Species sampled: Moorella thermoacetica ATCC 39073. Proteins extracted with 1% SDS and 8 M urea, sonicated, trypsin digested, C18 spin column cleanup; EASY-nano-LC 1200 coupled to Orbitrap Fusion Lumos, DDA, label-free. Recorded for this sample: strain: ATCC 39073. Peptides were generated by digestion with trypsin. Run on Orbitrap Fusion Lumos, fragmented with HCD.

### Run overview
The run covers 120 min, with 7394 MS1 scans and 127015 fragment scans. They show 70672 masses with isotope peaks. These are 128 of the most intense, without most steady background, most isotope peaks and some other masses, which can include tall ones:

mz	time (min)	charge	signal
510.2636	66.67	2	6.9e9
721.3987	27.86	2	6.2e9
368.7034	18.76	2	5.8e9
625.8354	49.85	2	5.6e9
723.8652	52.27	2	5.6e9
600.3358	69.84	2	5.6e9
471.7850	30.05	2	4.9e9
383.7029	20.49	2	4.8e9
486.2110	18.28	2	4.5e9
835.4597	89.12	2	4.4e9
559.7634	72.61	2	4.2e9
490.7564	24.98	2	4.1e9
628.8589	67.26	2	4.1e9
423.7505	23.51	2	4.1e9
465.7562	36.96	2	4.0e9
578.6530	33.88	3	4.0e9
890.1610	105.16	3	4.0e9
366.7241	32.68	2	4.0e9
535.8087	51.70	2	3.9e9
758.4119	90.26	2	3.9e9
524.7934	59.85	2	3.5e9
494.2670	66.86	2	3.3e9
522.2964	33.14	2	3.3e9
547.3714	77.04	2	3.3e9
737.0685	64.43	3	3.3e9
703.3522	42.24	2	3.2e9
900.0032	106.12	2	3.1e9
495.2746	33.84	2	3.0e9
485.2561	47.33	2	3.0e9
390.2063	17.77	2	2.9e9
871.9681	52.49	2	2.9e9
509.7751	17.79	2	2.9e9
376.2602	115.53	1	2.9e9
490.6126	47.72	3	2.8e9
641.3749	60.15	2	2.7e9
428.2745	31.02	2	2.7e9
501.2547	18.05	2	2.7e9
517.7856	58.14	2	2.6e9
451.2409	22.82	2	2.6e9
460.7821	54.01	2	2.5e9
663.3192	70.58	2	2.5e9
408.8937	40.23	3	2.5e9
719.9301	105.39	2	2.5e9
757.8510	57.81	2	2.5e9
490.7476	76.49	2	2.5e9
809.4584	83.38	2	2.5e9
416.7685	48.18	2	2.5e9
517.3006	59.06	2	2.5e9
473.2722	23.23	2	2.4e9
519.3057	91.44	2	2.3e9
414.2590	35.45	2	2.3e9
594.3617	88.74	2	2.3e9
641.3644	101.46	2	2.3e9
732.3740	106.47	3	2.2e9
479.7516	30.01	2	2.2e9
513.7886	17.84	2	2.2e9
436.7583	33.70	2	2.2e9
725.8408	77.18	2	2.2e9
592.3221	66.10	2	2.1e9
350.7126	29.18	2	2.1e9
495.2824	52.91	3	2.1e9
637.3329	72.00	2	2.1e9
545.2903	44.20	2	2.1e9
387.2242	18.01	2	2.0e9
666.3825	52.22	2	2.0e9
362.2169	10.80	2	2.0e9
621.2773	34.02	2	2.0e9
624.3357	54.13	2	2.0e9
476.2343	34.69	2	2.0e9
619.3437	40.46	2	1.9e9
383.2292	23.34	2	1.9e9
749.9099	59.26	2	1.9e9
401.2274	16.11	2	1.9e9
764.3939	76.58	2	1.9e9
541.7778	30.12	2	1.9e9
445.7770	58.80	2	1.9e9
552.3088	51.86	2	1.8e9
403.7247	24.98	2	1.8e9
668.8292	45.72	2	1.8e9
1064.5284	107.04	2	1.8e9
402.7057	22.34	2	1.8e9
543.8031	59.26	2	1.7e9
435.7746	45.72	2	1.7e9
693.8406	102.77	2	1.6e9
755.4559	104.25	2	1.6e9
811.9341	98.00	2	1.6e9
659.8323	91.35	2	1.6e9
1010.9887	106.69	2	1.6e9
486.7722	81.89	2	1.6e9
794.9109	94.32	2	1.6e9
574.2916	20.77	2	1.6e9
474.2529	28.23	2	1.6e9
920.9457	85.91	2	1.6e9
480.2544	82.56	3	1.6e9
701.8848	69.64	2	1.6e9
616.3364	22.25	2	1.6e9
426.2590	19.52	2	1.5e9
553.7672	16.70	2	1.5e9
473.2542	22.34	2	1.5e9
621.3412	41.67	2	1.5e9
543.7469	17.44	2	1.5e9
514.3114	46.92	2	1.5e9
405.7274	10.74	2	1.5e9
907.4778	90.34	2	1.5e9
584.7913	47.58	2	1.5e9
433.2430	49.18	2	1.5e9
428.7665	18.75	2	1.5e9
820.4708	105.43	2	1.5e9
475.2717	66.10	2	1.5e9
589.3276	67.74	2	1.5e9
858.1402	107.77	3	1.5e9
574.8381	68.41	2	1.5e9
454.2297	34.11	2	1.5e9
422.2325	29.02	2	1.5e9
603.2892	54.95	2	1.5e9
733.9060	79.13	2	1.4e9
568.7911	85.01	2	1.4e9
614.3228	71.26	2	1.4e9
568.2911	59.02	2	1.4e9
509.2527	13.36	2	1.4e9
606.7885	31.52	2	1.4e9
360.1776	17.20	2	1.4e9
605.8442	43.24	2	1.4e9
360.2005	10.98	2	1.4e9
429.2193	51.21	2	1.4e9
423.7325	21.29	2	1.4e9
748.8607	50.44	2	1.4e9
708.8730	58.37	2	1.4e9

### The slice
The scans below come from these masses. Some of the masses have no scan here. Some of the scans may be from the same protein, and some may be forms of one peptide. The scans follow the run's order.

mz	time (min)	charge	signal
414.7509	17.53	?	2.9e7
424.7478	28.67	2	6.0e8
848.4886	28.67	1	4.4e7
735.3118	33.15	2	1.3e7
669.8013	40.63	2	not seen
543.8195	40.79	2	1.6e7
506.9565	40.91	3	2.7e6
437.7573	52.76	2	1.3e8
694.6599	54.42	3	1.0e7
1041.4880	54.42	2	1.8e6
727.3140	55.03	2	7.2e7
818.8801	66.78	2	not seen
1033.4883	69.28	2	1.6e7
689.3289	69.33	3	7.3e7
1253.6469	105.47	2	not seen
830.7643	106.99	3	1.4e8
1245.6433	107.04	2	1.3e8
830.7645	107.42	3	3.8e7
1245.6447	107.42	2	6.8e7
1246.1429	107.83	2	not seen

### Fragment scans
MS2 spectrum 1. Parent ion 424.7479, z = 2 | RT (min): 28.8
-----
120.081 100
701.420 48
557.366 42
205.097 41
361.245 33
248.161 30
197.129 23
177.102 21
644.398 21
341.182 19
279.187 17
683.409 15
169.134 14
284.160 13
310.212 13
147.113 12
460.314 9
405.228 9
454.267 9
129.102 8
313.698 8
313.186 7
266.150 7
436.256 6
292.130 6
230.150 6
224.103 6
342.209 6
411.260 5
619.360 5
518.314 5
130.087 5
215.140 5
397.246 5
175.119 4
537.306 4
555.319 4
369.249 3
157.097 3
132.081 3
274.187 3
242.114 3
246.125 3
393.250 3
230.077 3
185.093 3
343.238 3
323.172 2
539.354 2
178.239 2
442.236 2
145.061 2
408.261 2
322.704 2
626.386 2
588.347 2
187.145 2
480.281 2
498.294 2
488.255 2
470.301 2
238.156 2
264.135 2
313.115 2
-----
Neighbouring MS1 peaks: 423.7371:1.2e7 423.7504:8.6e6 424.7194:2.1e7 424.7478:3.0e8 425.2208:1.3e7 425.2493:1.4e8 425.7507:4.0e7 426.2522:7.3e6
Proposed peptide: FGSPVITK (99%)
Ion assignments: imm F 120.081, y(1)-H2O 129.102, y(1)-NH3 130.087, GS internal 145.061, y(1) 147.113, SP-CO internal 157.097, PV-CO internal 169.134, a(2) 177.102, SP internal 185.093, IT-CO internal 187.145, PV internal 197.129, b(2) 205.097, IT internal 215.140, GSP-H2O internal 224.103, y(2)-H2O 230.150, GSP internal 242.114, y(2) 248.161, a(3) 264.135, SPV-H2O internal 266.150, y(5)(2+) 279.187, SPV internal 284.160, b(3) 292.130, PVI internal 310.212, y(6)-H2O(2+) 313.698, y(6)(2+) 322.704, GSPV internal 341.182, y(7)-H2O(2+) 342.209, y(3)-H2O 343.238, y(3) 361.245, SPVI internal 397.246, PVIT internal 411.260, y(4) 460.314, b(5) 488.255, y(5)-H2O 539.354, y(5) 557.366, y(6)-H2O 626.386, y(6) 644.398, y(7)-H2O 683.409, y(7) 701.420

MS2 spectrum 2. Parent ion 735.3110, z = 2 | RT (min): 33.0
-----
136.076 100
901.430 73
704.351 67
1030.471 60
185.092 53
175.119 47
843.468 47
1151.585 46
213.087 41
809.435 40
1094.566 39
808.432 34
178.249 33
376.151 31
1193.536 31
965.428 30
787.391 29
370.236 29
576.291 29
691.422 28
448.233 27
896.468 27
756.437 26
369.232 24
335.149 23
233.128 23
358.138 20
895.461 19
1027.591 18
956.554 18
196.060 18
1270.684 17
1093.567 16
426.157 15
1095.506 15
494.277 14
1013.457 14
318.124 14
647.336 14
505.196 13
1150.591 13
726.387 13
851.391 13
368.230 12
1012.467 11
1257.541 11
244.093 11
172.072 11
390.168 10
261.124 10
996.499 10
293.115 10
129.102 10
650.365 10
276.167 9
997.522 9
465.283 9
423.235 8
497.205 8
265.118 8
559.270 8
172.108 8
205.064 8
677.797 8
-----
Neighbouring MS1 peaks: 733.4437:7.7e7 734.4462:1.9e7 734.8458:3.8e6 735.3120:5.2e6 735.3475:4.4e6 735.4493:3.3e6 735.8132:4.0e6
Proposed peptide: DPYENM[Oxidation]GAQLC[Carbamidomethyl]R (99%)
Ion assignments: imm Y 136.076, y(1) 175.119, a(2) 185.092, b(2) 213.087, y(2)-NH3 318.124, y(2) 335.149, b(3)-H2O 358.138, b(3) 376.151, PYE internal 390.168, y(3) 448.233, b(4) 505.196, y(4)-NH3 559.270, y(4) 576.291, y(5) 647.336, y(11)(2+) 677.797, y(6) 704.351, y(7)-CH4SO 787.391, y(7) 851.391, y(8)-CH4SO 901.430, y(8) 965.428, y(9)-CH4SO 1030.471, y(10)-CH4SO 1193.536, y(10) 1257.541
Likely interfering peptide: QAGGEAISPVASQVR, 2+, precursor 735.39. Ions: y(7) 756.437, y(8) 843.468, y(9) 956.554, y(10) 1027.591, y(13) 1270.684

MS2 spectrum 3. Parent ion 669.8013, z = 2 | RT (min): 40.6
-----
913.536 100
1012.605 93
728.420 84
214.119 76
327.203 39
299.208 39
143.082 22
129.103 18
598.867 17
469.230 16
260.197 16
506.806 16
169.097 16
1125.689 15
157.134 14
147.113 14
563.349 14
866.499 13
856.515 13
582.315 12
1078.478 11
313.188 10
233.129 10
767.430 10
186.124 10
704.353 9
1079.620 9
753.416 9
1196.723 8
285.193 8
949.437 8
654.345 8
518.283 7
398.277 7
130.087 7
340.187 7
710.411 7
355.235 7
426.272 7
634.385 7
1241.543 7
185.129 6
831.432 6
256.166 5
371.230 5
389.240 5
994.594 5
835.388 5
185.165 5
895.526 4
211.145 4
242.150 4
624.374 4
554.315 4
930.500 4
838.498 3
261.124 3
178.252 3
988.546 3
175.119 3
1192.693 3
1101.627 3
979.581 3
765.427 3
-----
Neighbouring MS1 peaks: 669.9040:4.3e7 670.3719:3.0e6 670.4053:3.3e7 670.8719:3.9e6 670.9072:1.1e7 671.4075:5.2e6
Proposed peptide: PYENMGAQLC[Carbamidomethyl]R (80%)
Ion assignments: y(1) 175.119, a(2) 233.129, b(2) 261.124, y(6) 704.353, y(7) 835.388, y(8) 949.437, y(9) 1078.478, y(10) 1241.543

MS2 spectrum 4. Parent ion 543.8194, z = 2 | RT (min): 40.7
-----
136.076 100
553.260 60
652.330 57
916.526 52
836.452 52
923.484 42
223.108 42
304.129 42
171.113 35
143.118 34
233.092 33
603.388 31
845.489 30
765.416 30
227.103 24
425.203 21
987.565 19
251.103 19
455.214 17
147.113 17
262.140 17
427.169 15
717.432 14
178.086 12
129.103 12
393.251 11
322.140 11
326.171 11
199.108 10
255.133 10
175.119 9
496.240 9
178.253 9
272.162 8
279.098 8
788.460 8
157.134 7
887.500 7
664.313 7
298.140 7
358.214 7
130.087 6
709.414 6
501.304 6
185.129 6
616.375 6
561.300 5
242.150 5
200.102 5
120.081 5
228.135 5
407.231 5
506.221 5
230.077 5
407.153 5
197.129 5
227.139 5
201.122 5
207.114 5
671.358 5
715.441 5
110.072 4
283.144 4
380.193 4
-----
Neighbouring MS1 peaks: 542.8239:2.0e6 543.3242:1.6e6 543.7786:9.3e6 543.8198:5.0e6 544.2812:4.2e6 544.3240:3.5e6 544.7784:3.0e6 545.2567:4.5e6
Proposed peptide: VAAGANPIFVK (99%)
Ion assignments: imm F 120.081, y(1)-H2O 129.103, y(1)-NH3 130.087, a(2) 143.118, y(1) 147.113, b(2) 171.113, AAG internal 200.102, b(3) 242.150, PIF internal 358.214, y(3) 393.251, y(5) 603.388, y(6) 717.432, y(7) 788.460, y(8) 845.489, y(9) 916.526, y(10) 987.565

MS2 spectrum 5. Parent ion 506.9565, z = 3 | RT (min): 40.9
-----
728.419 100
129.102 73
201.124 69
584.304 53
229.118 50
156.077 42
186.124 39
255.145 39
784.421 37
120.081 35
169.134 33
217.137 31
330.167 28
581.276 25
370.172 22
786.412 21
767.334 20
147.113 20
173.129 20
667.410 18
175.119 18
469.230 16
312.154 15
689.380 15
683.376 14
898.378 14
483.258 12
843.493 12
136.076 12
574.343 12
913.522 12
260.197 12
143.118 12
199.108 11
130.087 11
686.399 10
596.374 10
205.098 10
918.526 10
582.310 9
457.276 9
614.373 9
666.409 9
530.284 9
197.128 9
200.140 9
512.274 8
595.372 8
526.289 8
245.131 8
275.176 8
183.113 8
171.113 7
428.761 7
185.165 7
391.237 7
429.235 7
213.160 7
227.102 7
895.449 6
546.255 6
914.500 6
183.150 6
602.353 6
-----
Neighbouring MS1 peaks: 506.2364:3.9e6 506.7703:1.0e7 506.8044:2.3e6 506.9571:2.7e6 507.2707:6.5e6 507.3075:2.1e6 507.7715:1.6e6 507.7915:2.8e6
Against scan 1, this peptide measures about 670.37 Da heavier. Recurring here: that scan's b(2) and y(1). Shifted by that mass, divided by the ion's charge: scan 1's y(2) to 918.526 (y(9) here), y(5)(2+) to 614.373 (y(12)(2+) here).
Proposed peptide: FGSPVITKDGVTVAK (90%)
Ion assignments: imm F 120.081, y(1)-H2O 129.102, y(1)-NH3 130.087, y(1) 147.113, y(2)-H2O 200.140, y(2)-NH3 201.124, b(2) 205.098, y(12)(2+) 614.373, y(14)(2+) 686.399, y(7) 689.380, y(9) 918.526

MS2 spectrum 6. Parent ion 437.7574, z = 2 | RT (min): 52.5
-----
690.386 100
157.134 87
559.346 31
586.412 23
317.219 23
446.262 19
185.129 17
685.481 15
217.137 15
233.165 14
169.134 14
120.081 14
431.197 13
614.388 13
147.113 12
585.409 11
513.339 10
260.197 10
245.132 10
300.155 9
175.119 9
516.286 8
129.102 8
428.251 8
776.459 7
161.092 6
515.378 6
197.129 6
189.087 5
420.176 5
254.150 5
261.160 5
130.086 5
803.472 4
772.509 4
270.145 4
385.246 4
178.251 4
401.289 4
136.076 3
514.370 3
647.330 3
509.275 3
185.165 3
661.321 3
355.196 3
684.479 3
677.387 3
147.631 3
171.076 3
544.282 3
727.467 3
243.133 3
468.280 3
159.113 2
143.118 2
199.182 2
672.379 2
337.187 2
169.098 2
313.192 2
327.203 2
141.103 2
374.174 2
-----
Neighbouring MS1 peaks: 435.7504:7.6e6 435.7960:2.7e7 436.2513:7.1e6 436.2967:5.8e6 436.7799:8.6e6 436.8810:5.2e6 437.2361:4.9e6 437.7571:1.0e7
Proposed peptide: AIMLEGLK (99%)
Ion assignments: y(1)-H2O 129.102, y(1)-NH3 130.086, y(1) 147.113, a(2) 157.134, b(2) 185.129, IM-CO internal 217.137, LE internal 243.133, IM internal 245.132, y(2) 260.197, LEG internal 300.155, y(3) 317.219, y(6)-NH3(2+) 337.187, MLE internal 374.174, y(4)-H2O 428.251, MLEG internal 431.197, y(4) 446.262, y(5) 559.346, y(6)-H2O 672.379, y(6) 690.386, y(7) 803.472

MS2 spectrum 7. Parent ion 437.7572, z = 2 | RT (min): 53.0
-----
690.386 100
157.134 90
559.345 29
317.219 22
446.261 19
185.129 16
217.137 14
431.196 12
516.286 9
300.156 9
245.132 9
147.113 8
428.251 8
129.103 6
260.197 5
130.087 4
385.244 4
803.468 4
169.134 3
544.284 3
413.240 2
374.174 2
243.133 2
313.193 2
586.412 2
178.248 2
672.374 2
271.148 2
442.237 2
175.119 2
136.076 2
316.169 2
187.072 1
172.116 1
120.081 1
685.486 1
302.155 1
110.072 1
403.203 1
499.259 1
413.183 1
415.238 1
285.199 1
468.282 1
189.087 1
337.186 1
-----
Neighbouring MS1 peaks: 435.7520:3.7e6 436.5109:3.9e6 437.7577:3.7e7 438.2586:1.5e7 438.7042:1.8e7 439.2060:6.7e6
The same precursor as scan 6 and at about the same time. Recurring here: scan 6's b(2), y(1), y(2), y(3), y(4), y(5), y(6) and y(7).
Proposed peptide: AIMLEGLK (99%)
Ion assignments: y(1)-H2O 129.103, y(1)-NH3 130.087, y(1) 147.113, a(2) 157.134, b(2) 185.129, EG internal 187.072, IM-CO internal 217.137, LE internal 243.133, IM internal 245.132, y(2) 260.197, LEG internal 300.156, b(3) 316.169, y(3) 317.219, y(6)-NH3(2+) 337.186, MLE internal 374.174, LEGL internal 413.240, y(4)-H2O 428.251, MLEG internal 431.196, y(4) 446.261, y(5) 559.345, y(6)-H2O 672.374, y(6) 690.386, y(7) 803.468

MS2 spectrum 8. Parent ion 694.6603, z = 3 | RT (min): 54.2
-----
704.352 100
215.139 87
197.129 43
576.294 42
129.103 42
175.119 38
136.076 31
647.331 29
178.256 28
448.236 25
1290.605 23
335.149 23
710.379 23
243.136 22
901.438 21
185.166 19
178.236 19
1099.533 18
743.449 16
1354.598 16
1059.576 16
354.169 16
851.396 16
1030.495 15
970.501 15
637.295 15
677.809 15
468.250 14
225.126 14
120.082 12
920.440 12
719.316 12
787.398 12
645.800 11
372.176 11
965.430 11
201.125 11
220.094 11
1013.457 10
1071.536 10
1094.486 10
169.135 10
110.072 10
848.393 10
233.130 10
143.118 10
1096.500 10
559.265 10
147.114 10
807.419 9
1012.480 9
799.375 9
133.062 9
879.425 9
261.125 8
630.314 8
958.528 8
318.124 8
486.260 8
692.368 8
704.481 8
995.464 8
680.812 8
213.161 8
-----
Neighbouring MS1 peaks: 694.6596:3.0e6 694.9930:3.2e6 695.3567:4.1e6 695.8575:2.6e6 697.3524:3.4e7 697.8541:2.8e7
Relative to scan 2, the neutral mass is about 612.35 Da heavier. Shared peaks include that scan's y(2), y(3), y(4), y(5), y(6), y(7), y(8) and y(11)(2+).
Proposed peptide: EIELKDPYENM[Oxidation]GAQLC[Carbamidomethyl]R (99%)
Ion assignments: imm Y 136.076, y(1) 175.119, a(2) 215.139, b(2)-H2O 225.126, PY-CO internal 233.130, b(2) 243.136, PY internal 261.125, y(2)-NH3 318.124, y(2) 335.149, b(3)-H2O 354.169, b(3) 372.176, y(3) 448.236, ELKD internal 486.260, b(9)(2+) 559.265, y(4) 576.294, y(5)-NH3 630.314, y(11)-CH4SO(2+) 645.800, y(5) 647.331, y(11)(2+) 677.809, b(11)-H2O(2+) 680.812, y(6) 704.352, b(6)-H2O 710.379, b(7)-H2O 807.419, y(7) 851.396, y(8)-CH4SO 901.438, y(15)(2+) 920.440, y(8) 965.430, b(8)-H2O 970.501, y(9) 1094.486, b(9)-H2O 1099.533, y(11) 1354.598

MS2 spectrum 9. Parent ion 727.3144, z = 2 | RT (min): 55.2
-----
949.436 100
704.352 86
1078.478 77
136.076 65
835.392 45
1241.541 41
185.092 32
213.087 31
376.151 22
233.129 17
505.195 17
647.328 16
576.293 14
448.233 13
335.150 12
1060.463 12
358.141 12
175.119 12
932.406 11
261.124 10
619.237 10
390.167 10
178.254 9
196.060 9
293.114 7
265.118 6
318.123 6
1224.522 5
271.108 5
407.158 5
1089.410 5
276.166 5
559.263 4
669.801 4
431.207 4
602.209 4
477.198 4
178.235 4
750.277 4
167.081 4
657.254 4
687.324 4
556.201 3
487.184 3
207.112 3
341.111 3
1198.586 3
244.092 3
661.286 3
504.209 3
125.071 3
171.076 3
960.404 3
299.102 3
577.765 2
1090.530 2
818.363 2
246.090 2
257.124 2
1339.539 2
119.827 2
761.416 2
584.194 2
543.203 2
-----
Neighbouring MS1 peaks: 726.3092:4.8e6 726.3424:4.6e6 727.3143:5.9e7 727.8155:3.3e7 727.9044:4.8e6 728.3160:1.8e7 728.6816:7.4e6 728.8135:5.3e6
Compared with scan 2, the neutral mass is about 15.99 Da lighter. Recurring here: scan 2's b(3), b(4), y(1), y(2), y(3), y(4), y(5) and y(6). Moved by the same mass, divided by the ion's charge: that scan's y(7) to 835.392, y(8) to 949.436, y(10) to 1241.541, y(11)(2+) to 669.801.
Proposed peptide: DPYENMGAQLC[Carbamidomethyl]R (99%)
Ion assignments: imm Y 136.076, y(1) 175.119, a(2) 185.092, b(2) 213.087, PY-CO internal 233.129, EN internal 244.092, NM internal 246.090, GAQ internal 257.124, PY internal 261.124, YE-CO internal 265.118, YE internal 293.114, y(2)-NH3 318.123, y(2) 335.150, b(3)-H2O 358.141, b(3) 376.151, PYE internal 390.167, YEN internal 407.158, y(3)-NH3 431.207, y(3) 448.233, a(4) 477.198, b(4)-H2O 487.184, PYEN internal 504.209, b(4) 505.195, y(4)-NH3 559.263, y(4) 576.293, b(5)-NH3 602.209, b(5) 619.237, y(5) 647.328, y(11)-NH3(2+) 661.286, y(11)(2+) 669.801, y(6)-NH3 687.324, y(6) 704.352, b(6) 750.277, y(7)-NH3 818.363, y(7) 835.392, y(8)-NH3 932.406, y(8) 949.436, y(9)-H2O 1060.463, y(9) 1078.478, y(10)-NH3 1224.522, y(10) 1241.541

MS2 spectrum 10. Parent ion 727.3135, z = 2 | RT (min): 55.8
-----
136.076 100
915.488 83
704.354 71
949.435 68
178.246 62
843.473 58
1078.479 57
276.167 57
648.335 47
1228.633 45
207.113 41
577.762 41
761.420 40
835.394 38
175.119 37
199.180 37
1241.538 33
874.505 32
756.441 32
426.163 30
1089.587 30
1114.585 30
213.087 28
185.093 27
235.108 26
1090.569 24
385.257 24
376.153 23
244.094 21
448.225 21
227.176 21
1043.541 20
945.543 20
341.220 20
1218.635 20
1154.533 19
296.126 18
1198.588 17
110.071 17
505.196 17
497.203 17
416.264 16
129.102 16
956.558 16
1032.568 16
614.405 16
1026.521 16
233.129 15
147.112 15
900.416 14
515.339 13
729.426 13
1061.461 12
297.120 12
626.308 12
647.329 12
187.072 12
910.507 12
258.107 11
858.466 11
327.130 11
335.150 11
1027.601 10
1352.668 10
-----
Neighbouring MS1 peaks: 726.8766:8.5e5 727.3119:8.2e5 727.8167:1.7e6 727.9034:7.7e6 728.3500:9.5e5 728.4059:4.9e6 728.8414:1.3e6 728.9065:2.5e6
The same precursor as scan 9. Recurring here: that scan's y(1), y(2), y(5), y(6), y(7), y(8), y(9) and y(10).
Proposed peptide: DPYENMGAQLC[Carbamidomethyl]R (99%)
Ion assignments: imm Y 136.076, y(1) 175.119, a(2) 185.093, b(2) 213.087, y(2) 335.150, b(3) 376.153, b(4) 505.196, y(5) 647.329, y(6) 704.354, y(7) 835.394, y(8) 949.435, y(9)-NH3 1061.461, y(9) 1078.479, y(10) 1241.538
Likely interfering peptide: YAEGSALITVGDTR, 2+, precursor 726.87. Ions: b(2) 235.108, y(2) 276.167, y(6) 648.335, y(7) 761.420, y(8) 874.505, y(9) 945.543, y(10) 1032.568, y(11) 1089.587, y(12) 1218.635

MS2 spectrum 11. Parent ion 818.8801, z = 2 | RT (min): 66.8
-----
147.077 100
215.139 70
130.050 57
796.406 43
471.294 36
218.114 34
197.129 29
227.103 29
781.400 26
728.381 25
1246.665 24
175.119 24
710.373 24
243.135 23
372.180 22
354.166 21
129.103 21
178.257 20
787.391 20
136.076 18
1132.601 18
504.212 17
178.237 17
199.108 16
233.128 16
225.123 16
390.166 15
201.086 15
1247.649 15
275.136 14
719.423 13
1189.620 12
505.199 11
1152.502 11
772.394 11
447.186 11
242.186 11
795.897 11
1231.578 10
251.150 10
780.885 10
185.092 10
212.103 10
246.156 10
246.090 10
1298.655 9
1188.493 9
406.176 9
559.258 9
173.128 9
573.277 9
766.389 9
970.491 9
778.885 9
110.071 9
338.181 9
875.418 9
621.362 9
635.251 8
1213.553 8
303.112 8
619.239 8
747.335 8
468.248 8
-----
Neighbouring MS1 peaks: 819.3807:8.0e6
Compared with scan 8, this peptide measures about 445.21 Da lighter. The peaks in common include scan 8's b(2) and b(3). Moved by the same mass: scan 8's y(7) to 406.176 (y(4) here).
Proposed peptide: EIELKDPYENMGAQ (99%)
Ion assignments: y(1)-NH3 130.050, imm Y 136.076, y(1) 147.077, y(2)-NH3 201.086, a(2) 215.139, y(2) 218.114, b(2)-H2O 225.123, LK internal 242.186, b(2) 243.135, NM internal 246.090, y(3) 275.136, NMG internal 303.112, b(3)-H2O 354.166, b(3) 372.180, PYE internal 390.166, y(4) 406.176, PYEN internal 504.212, PYENM internal 635.251, b(6)-H2O 710.373, b(6) 728.381, b(8)-H2O 970.491, y(10) 1152.502, b(10) 1231.578

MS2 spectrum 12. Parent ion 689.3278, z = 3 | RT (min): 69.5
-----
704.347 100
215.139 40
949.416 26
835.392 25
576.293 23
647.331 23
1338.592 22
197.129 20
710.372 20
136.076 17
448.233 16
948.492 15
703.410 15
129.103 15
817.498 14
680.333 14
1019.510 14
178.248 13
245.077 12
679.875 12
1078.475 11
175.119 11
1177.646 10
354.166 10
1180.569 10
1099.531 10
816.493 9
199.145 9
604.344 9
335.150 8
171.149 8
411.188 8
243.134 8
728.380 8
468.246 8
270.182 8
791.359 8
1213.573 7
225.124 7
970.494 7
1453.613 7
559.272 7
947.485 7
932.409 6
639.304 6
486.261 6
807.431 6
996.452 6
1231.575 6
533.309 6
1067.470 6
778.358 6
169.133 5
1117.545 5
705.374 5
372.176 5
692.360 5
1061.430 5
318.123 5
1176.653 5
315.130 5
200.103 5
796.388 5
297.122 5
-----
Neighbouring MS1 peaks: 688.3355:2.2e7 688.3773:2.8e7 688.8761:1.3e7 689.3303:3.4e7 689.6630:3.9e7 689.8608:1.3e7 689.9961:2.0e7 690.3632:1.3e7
Compared with scan 8, the neutral mass is about 16.00 Da lighter. The peaks in common include that scan's b(3), b(9)(2+), y(1), y(2), y(3), y(4), y(5) and y(6). Shifted by that mass: that scan's y(7) to 835.392, y(9) to 1078.475, y(11) to 1338.592.
Proposed peptide: EIELKDPYENMGAQLC[Carbamidomethyl]R (99%)
Ion assignments: imm Y 136.076, y(1) 175.119, a(2) 215.139, b(2)-H2O 225.124, b(2) 243.134, y(2)-NH3 318.123, y(2) 335.150, b(3)-H2O 354.166, b(3) 372.176, y(3) 448.233, b(9)(2+) 559.272, y(4) 576.293, y(5) 647.331, y(6) 704.347, b(6)-H2O 710.372, b(6) 728.380, y(13)(2+) 791.359, b(7)-H2O 807.431, y(7) 835.392, y(8)-NH3 932.409, b(8)-H2O 970.494, y(9) 1078.475, b(9)-H2O 1099.531, b(9) 1117.545, b(10)-H2O 1213.573, b(10) 1231.575, y(11) 1338.592, y(12) 1453.613
Likely interfering peptide: QADLMIVAGTVTR, 2+, precursor 687.87. Ions: b(2) 200.103, b(3) 315.130, y(6) 604.344, y(7) 703.410, y(8) 816.493

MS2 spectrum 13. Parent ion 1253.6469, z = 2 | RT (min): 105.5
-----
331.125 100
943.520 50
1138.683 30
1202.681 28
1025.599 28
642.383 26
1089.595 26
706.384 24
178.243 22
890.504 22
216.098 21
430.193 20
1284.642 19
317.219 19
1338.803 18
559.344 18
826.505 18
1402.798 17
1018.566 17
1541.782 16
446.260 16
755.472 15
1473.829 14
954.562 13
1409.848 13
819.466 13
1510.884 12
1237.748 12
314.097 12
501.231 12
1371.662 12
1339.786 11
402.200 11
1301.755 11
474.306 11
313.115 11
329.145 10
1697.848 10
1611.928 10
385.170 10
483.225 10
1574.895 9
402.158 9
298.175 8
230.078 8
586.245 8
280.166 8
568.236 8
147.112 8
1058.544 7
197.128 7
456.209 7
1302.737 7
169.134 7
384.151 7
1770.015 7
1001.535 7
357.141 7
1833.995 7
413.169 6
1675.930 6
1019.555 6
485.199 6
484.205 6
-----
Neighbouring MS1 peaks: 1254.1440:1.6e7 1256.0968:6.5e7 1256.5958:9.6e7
Compared with scan 6, this peptide measures about 1631.78 Da heavier. Shared peaks include that scan's y(1), y(3), y(4) and y(5).
Proposed peptide: TNDVAGDGTTTATVLAQAIM[Oxidation]LEGLK (90%)
Ion assignments: y(1) 147.112, b(2) 216.098, ND internal 230.078, b(3)-H2O 313.115, b(3)-NH3 314.097, y(3) 317.219, NDV internal 329.145, b(3) 331.125, a(4) 402.200, b(4)-NH3 413.169, b(4) 430.193, y(4) 446.260, b(5)-H2O 483.225, b(5)-NH3 484.205, b(5) 501.231, y(5) 559.344, y(6)-CH4SO 642.383, y(6) 706.384, y(7) 819.466, y(8)-CH4SO 826.505, y(8) 890.504, y(9)-CH4SO 954.562, y(9)-NH3 1001.535, y(9) 1018.566, y(10)-CH4SO 1025.599, y(10) 1089.595, y(11)-CH4SO 1138.683, y(11) 1202.681, y(12)-CH4SO 1237.748, y(12) 1301.755, y(13)-CH4SO 1338.803, y(13) 1402.798, y(14) 1473.829, y(15)-CH4SO 1510.884, y(15) 1574.895, y(16)-CH4SO 1611.928, y(16) 1675.930, y(18) 1833.995

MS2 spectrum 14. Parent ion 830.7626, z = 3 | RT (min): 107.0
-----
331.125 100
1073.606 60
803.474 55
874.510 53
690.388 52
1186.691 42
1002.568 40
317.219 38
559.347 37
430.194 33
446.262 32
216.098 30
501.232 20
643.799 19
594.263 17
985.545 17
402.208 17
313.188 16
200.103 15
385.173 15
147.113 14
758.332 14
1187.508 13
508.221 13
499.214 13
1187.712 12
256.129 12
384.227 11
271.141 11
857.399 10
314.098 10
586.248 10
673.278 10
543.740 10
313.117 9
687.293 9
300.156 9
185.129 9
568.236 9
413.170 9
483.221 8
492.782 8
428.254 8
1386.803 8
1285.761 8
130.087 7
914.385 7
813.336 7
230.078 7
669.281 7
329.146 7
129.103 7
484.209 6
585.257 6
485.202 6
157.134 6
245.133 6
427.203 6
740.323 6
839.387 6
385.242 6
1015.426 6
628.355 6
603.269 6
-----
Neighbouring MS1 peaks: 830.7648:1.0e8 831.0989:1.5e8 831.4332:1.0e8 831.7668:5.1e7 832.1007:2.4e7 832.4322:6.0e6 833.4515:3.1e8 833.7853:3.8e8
Compared with scan 13, this peptide measures about 16.01 Da lighter. The peaks in common include that scan's b(2), b(3), b(4), b(5), y(1), y(3), y(4) and y(5). Moved by the same mass: that scan's y(8) to 874.510, y(9) to 1002.568, y(10) to 1073.606, y(11) to 1186.691, y(12) to 1285.761.
Proposed peptide: TNDVAGDGTTTATVLAQAIMLEGLK (99%)
Ion assignments: y(1)-H2O 129.103, y(1)-NH3 130.087, y(1) 147.113, LA-CO internal 157.134, LA internal 185.129, AQ internal 200.103, b(2) 216.098, ND internal 230.078, IM internal 245.133, AQA internal 271.141, LEG internal 300.156, b(3)-H2O 313.117, LAQ internal 313.188, b(3)-NH3 314.098, y(3) 317.219, NDV internal 329.146, b(3) 331.125, LAQA internal 384.227, b(4)-NH3 413.170, y(4)-H2O 428.254, b(4) 430.194, y(4) 446.262, b(5)-H2O 483.221, b(5)-NH3 484.209, y(9)-H2O(2+) 492.782, b(5) 501.232, y(5) 559.347, b(7) 673.278, y(6) 690.388, y(7) 803.474, b(9)-H2O 813.336, y(8) 874.510, b(10)-H2O 914.385, y(9)-NH3 985.545, y(9) 1002.568, b(11)-H2O 1015.426, y(10) 1073.606, y(11) 1186.691, y(12) 1285.761, y(13) 1386.803

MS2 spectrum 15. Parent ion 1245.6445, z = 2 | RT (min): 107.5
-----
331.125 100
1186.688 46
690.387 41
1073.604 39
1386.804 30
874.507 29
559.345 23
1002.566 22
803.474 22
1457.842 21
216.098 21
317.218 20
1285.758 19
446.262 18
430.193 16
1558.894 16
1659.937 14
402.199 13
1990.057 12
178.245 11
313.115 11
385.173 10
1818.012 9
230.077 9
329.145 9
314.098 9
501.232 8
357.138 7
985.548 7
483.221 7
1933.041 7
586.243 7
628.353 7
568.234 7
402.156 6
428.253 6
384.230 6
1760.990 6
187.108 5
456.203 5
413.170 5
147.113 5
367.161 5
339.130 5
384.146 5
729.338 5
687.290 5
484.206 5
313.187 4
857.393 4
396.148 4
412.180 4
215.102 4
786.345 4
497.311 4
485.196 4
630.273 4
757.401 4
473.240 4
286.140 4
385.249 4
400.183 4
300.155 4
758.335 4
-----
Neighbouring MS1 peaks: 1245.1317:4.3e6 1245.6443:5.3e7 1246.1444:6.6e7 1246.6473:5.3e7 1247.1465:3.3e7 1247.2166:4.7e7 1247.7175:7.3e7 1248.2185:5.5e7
The same neutral mass as scan 14, at another charge. Shared peaks include scan 14's y(6), y(7), y(8), y(9), y(10), y(11), y(12) and y(13).
Proposed peptide: TNDVAGDGTTTATVLAQAIMLEGLK (99%)
Ion assignments: y(1) 147.113, DV-CO internal 187.108, DV internal 215.102, b(2) 216.098, ND internal 230.077, DVA internal 286.140, LEG internal 300.155, b(3)-H2O 313.115, LAQ internal 313.187, b(3)-NH3 314.098, y(3) 317.218, NDV internal 329.145, b(3) 331.125, NDVA internal 400.183, a(4) 402.199, b(4)-H2O 412.180, b(4)-NH3 413.170, y(4)-H2O 428.253, b(4) 430.193, y(4) 446.262, b(5)-H2O 483.221, b(5)-NH3 484.206, b(5) 501.232, y(5) 559.345, y(6) 690.387, y(7) 803.474, y(8) 874.507, y(9)-NH3 985.548, y(9) 1002.566, y(10) 1073.604, y(11) 1186.688, y(12) 1285.758, y(13) 1386.804, y(14) 1457.842, y(15) 1558.894, y(16) 1659.937, y(17) 1760.990, y(18) 1818.012, y(19) 1933.041, y(20) 1990.057

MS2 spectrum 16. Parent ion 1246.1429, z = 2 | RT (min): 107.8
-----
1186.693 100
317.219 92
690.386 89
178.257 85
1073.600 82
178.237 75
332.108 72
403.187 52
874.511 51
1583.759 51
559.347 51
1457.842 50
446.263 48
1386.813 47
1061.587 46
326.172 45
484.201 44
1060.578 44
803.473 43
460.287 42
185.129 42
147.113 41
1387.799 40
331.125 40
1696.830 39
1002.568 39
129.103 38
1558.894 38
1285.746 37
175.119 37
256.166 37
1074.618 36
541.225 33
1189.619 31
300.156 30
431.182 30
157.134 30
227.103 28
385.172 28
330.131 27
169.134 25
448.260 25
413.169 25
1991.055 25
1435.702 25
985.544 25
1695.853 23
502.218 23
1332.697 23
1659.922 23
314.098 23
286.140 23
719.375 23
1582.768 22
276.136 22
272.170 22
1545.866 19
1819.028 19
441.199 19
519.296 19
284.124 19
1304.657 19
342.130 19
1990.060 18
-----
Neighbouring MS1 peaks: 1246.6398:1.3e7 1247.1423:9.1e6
Compared with scan 15, the neutral mass is about 1.00 Da heavier. The peaks in common include scan 15's y(9), y(10), y(11), y(12), y(13), y(14), y(15) and y(20). Moved by the same mass: scan 15's b(4) to 431.182, b(5) to 502.218.
Proposed peptide: TN[Deamidated]DVAGDGTTTATVLAQAIMLEGLK (90%)
Ion assignments: y(1)-H2O 129.103, y(1) 147.113, LA-CO internal 157.134, LA internal 185.129, DVA internal 286.140, LEG internal 300.156, b(3)-H2O 314.098, y(3) 317.219, N[Deamidated]DV internal 330.131, GDGT internal 331.125, b(3) 332.108, a(4) 403.187, b(4)-H2O 413.169, b(4) 431.182, y(4) 446.263, b(5)-H2O 484.201, b(5) 502.218, b(6)-H2O 541.225, y(5) 559.347, y(6) 690.386, y(7) 803.473, y(8) 874.511, y(9)-NH3 985.544, y(9) 1002.568, y(10) 1073.600, y(11) 1186.693, y(12) 1285.746, y(13) 1386.813, y(14) 1457.842, y(15) 1558.894, y(20) 1990.060, y(20) M+1 1991.055

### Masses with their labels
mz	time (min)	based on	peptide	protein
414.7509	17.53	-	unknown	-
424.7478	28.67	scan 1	FGSPVITK	groEL1
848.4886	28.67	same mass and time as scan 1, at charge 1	FGSPVITK	groEL1
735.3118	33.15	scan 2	DPYENM[Oxidation]GAQLC[Carbamidomethyl]R	groEL1
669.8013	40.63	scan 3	PYENMGAQLC[Carbamidomethyl]R (uncertain)	groEL1, if the peptide is right
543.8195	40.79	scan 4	VAAGANPIFVK	groEL1
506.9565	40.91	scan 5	FGSPVITKDGVTVAK	groEL1
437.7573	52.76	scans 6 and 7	AIMLEGLK	groEL1
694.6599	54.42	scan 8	EIELKDPYENM[Oxidation]GAQLC[Carbamidomethyl]R	groEL1
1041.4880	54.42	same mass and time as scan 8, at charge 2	EIELKDPYENM[Oxidation]GAQLC[Carbamidomethyl]R	groEL1
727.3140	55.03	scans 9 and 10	DPYENMGAQLC[Carbamidomethyl]R	groEL1
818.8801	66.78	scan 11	EIELKDPYENMGAQ	groEL1
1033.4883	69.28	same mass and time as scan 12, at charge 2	EIELKDPYENMGAQLC[Carbamidomethyl]R	groEL1
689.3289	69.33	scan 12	EIELKDPYENMGAQLC[Carbamidomethyl]R	groEL1
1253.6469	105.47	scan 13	TNDVAGDGTTTATVLAQAIM[Oxidation]LEGLK	groEL1
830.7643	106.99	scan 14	TNDVAGDGTTTATVLAQAIMLEGLK	groEL1
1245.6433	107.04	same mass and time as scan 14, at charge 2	TNDVAGDGTTTATVLAQAIMLEGLK	groEL1
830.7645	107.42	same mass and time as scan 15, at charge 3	TNDVAGDGTTTATVLAQAIMLEGLK	groEL1
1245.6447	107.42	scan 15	TNDVAGDGTTTATVLAQAIMLEGLK	groEL1
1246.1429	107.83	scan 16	TN[Deamidated]DVAGDGTTTATVLAQAIMLEGLK	groEL1

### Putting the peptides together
- Scans 1, 2, 4, 5, 6, 7, 8, 9, 10, 11, 12, 13, 14, 15 and 16: 8 peptides of Chaperonin GroEL 1 (groEL1, Q2RL13). These scans cover residues 44-75, 81-105 and 107-117 of its 539 residues. Scan 3 may belong here too.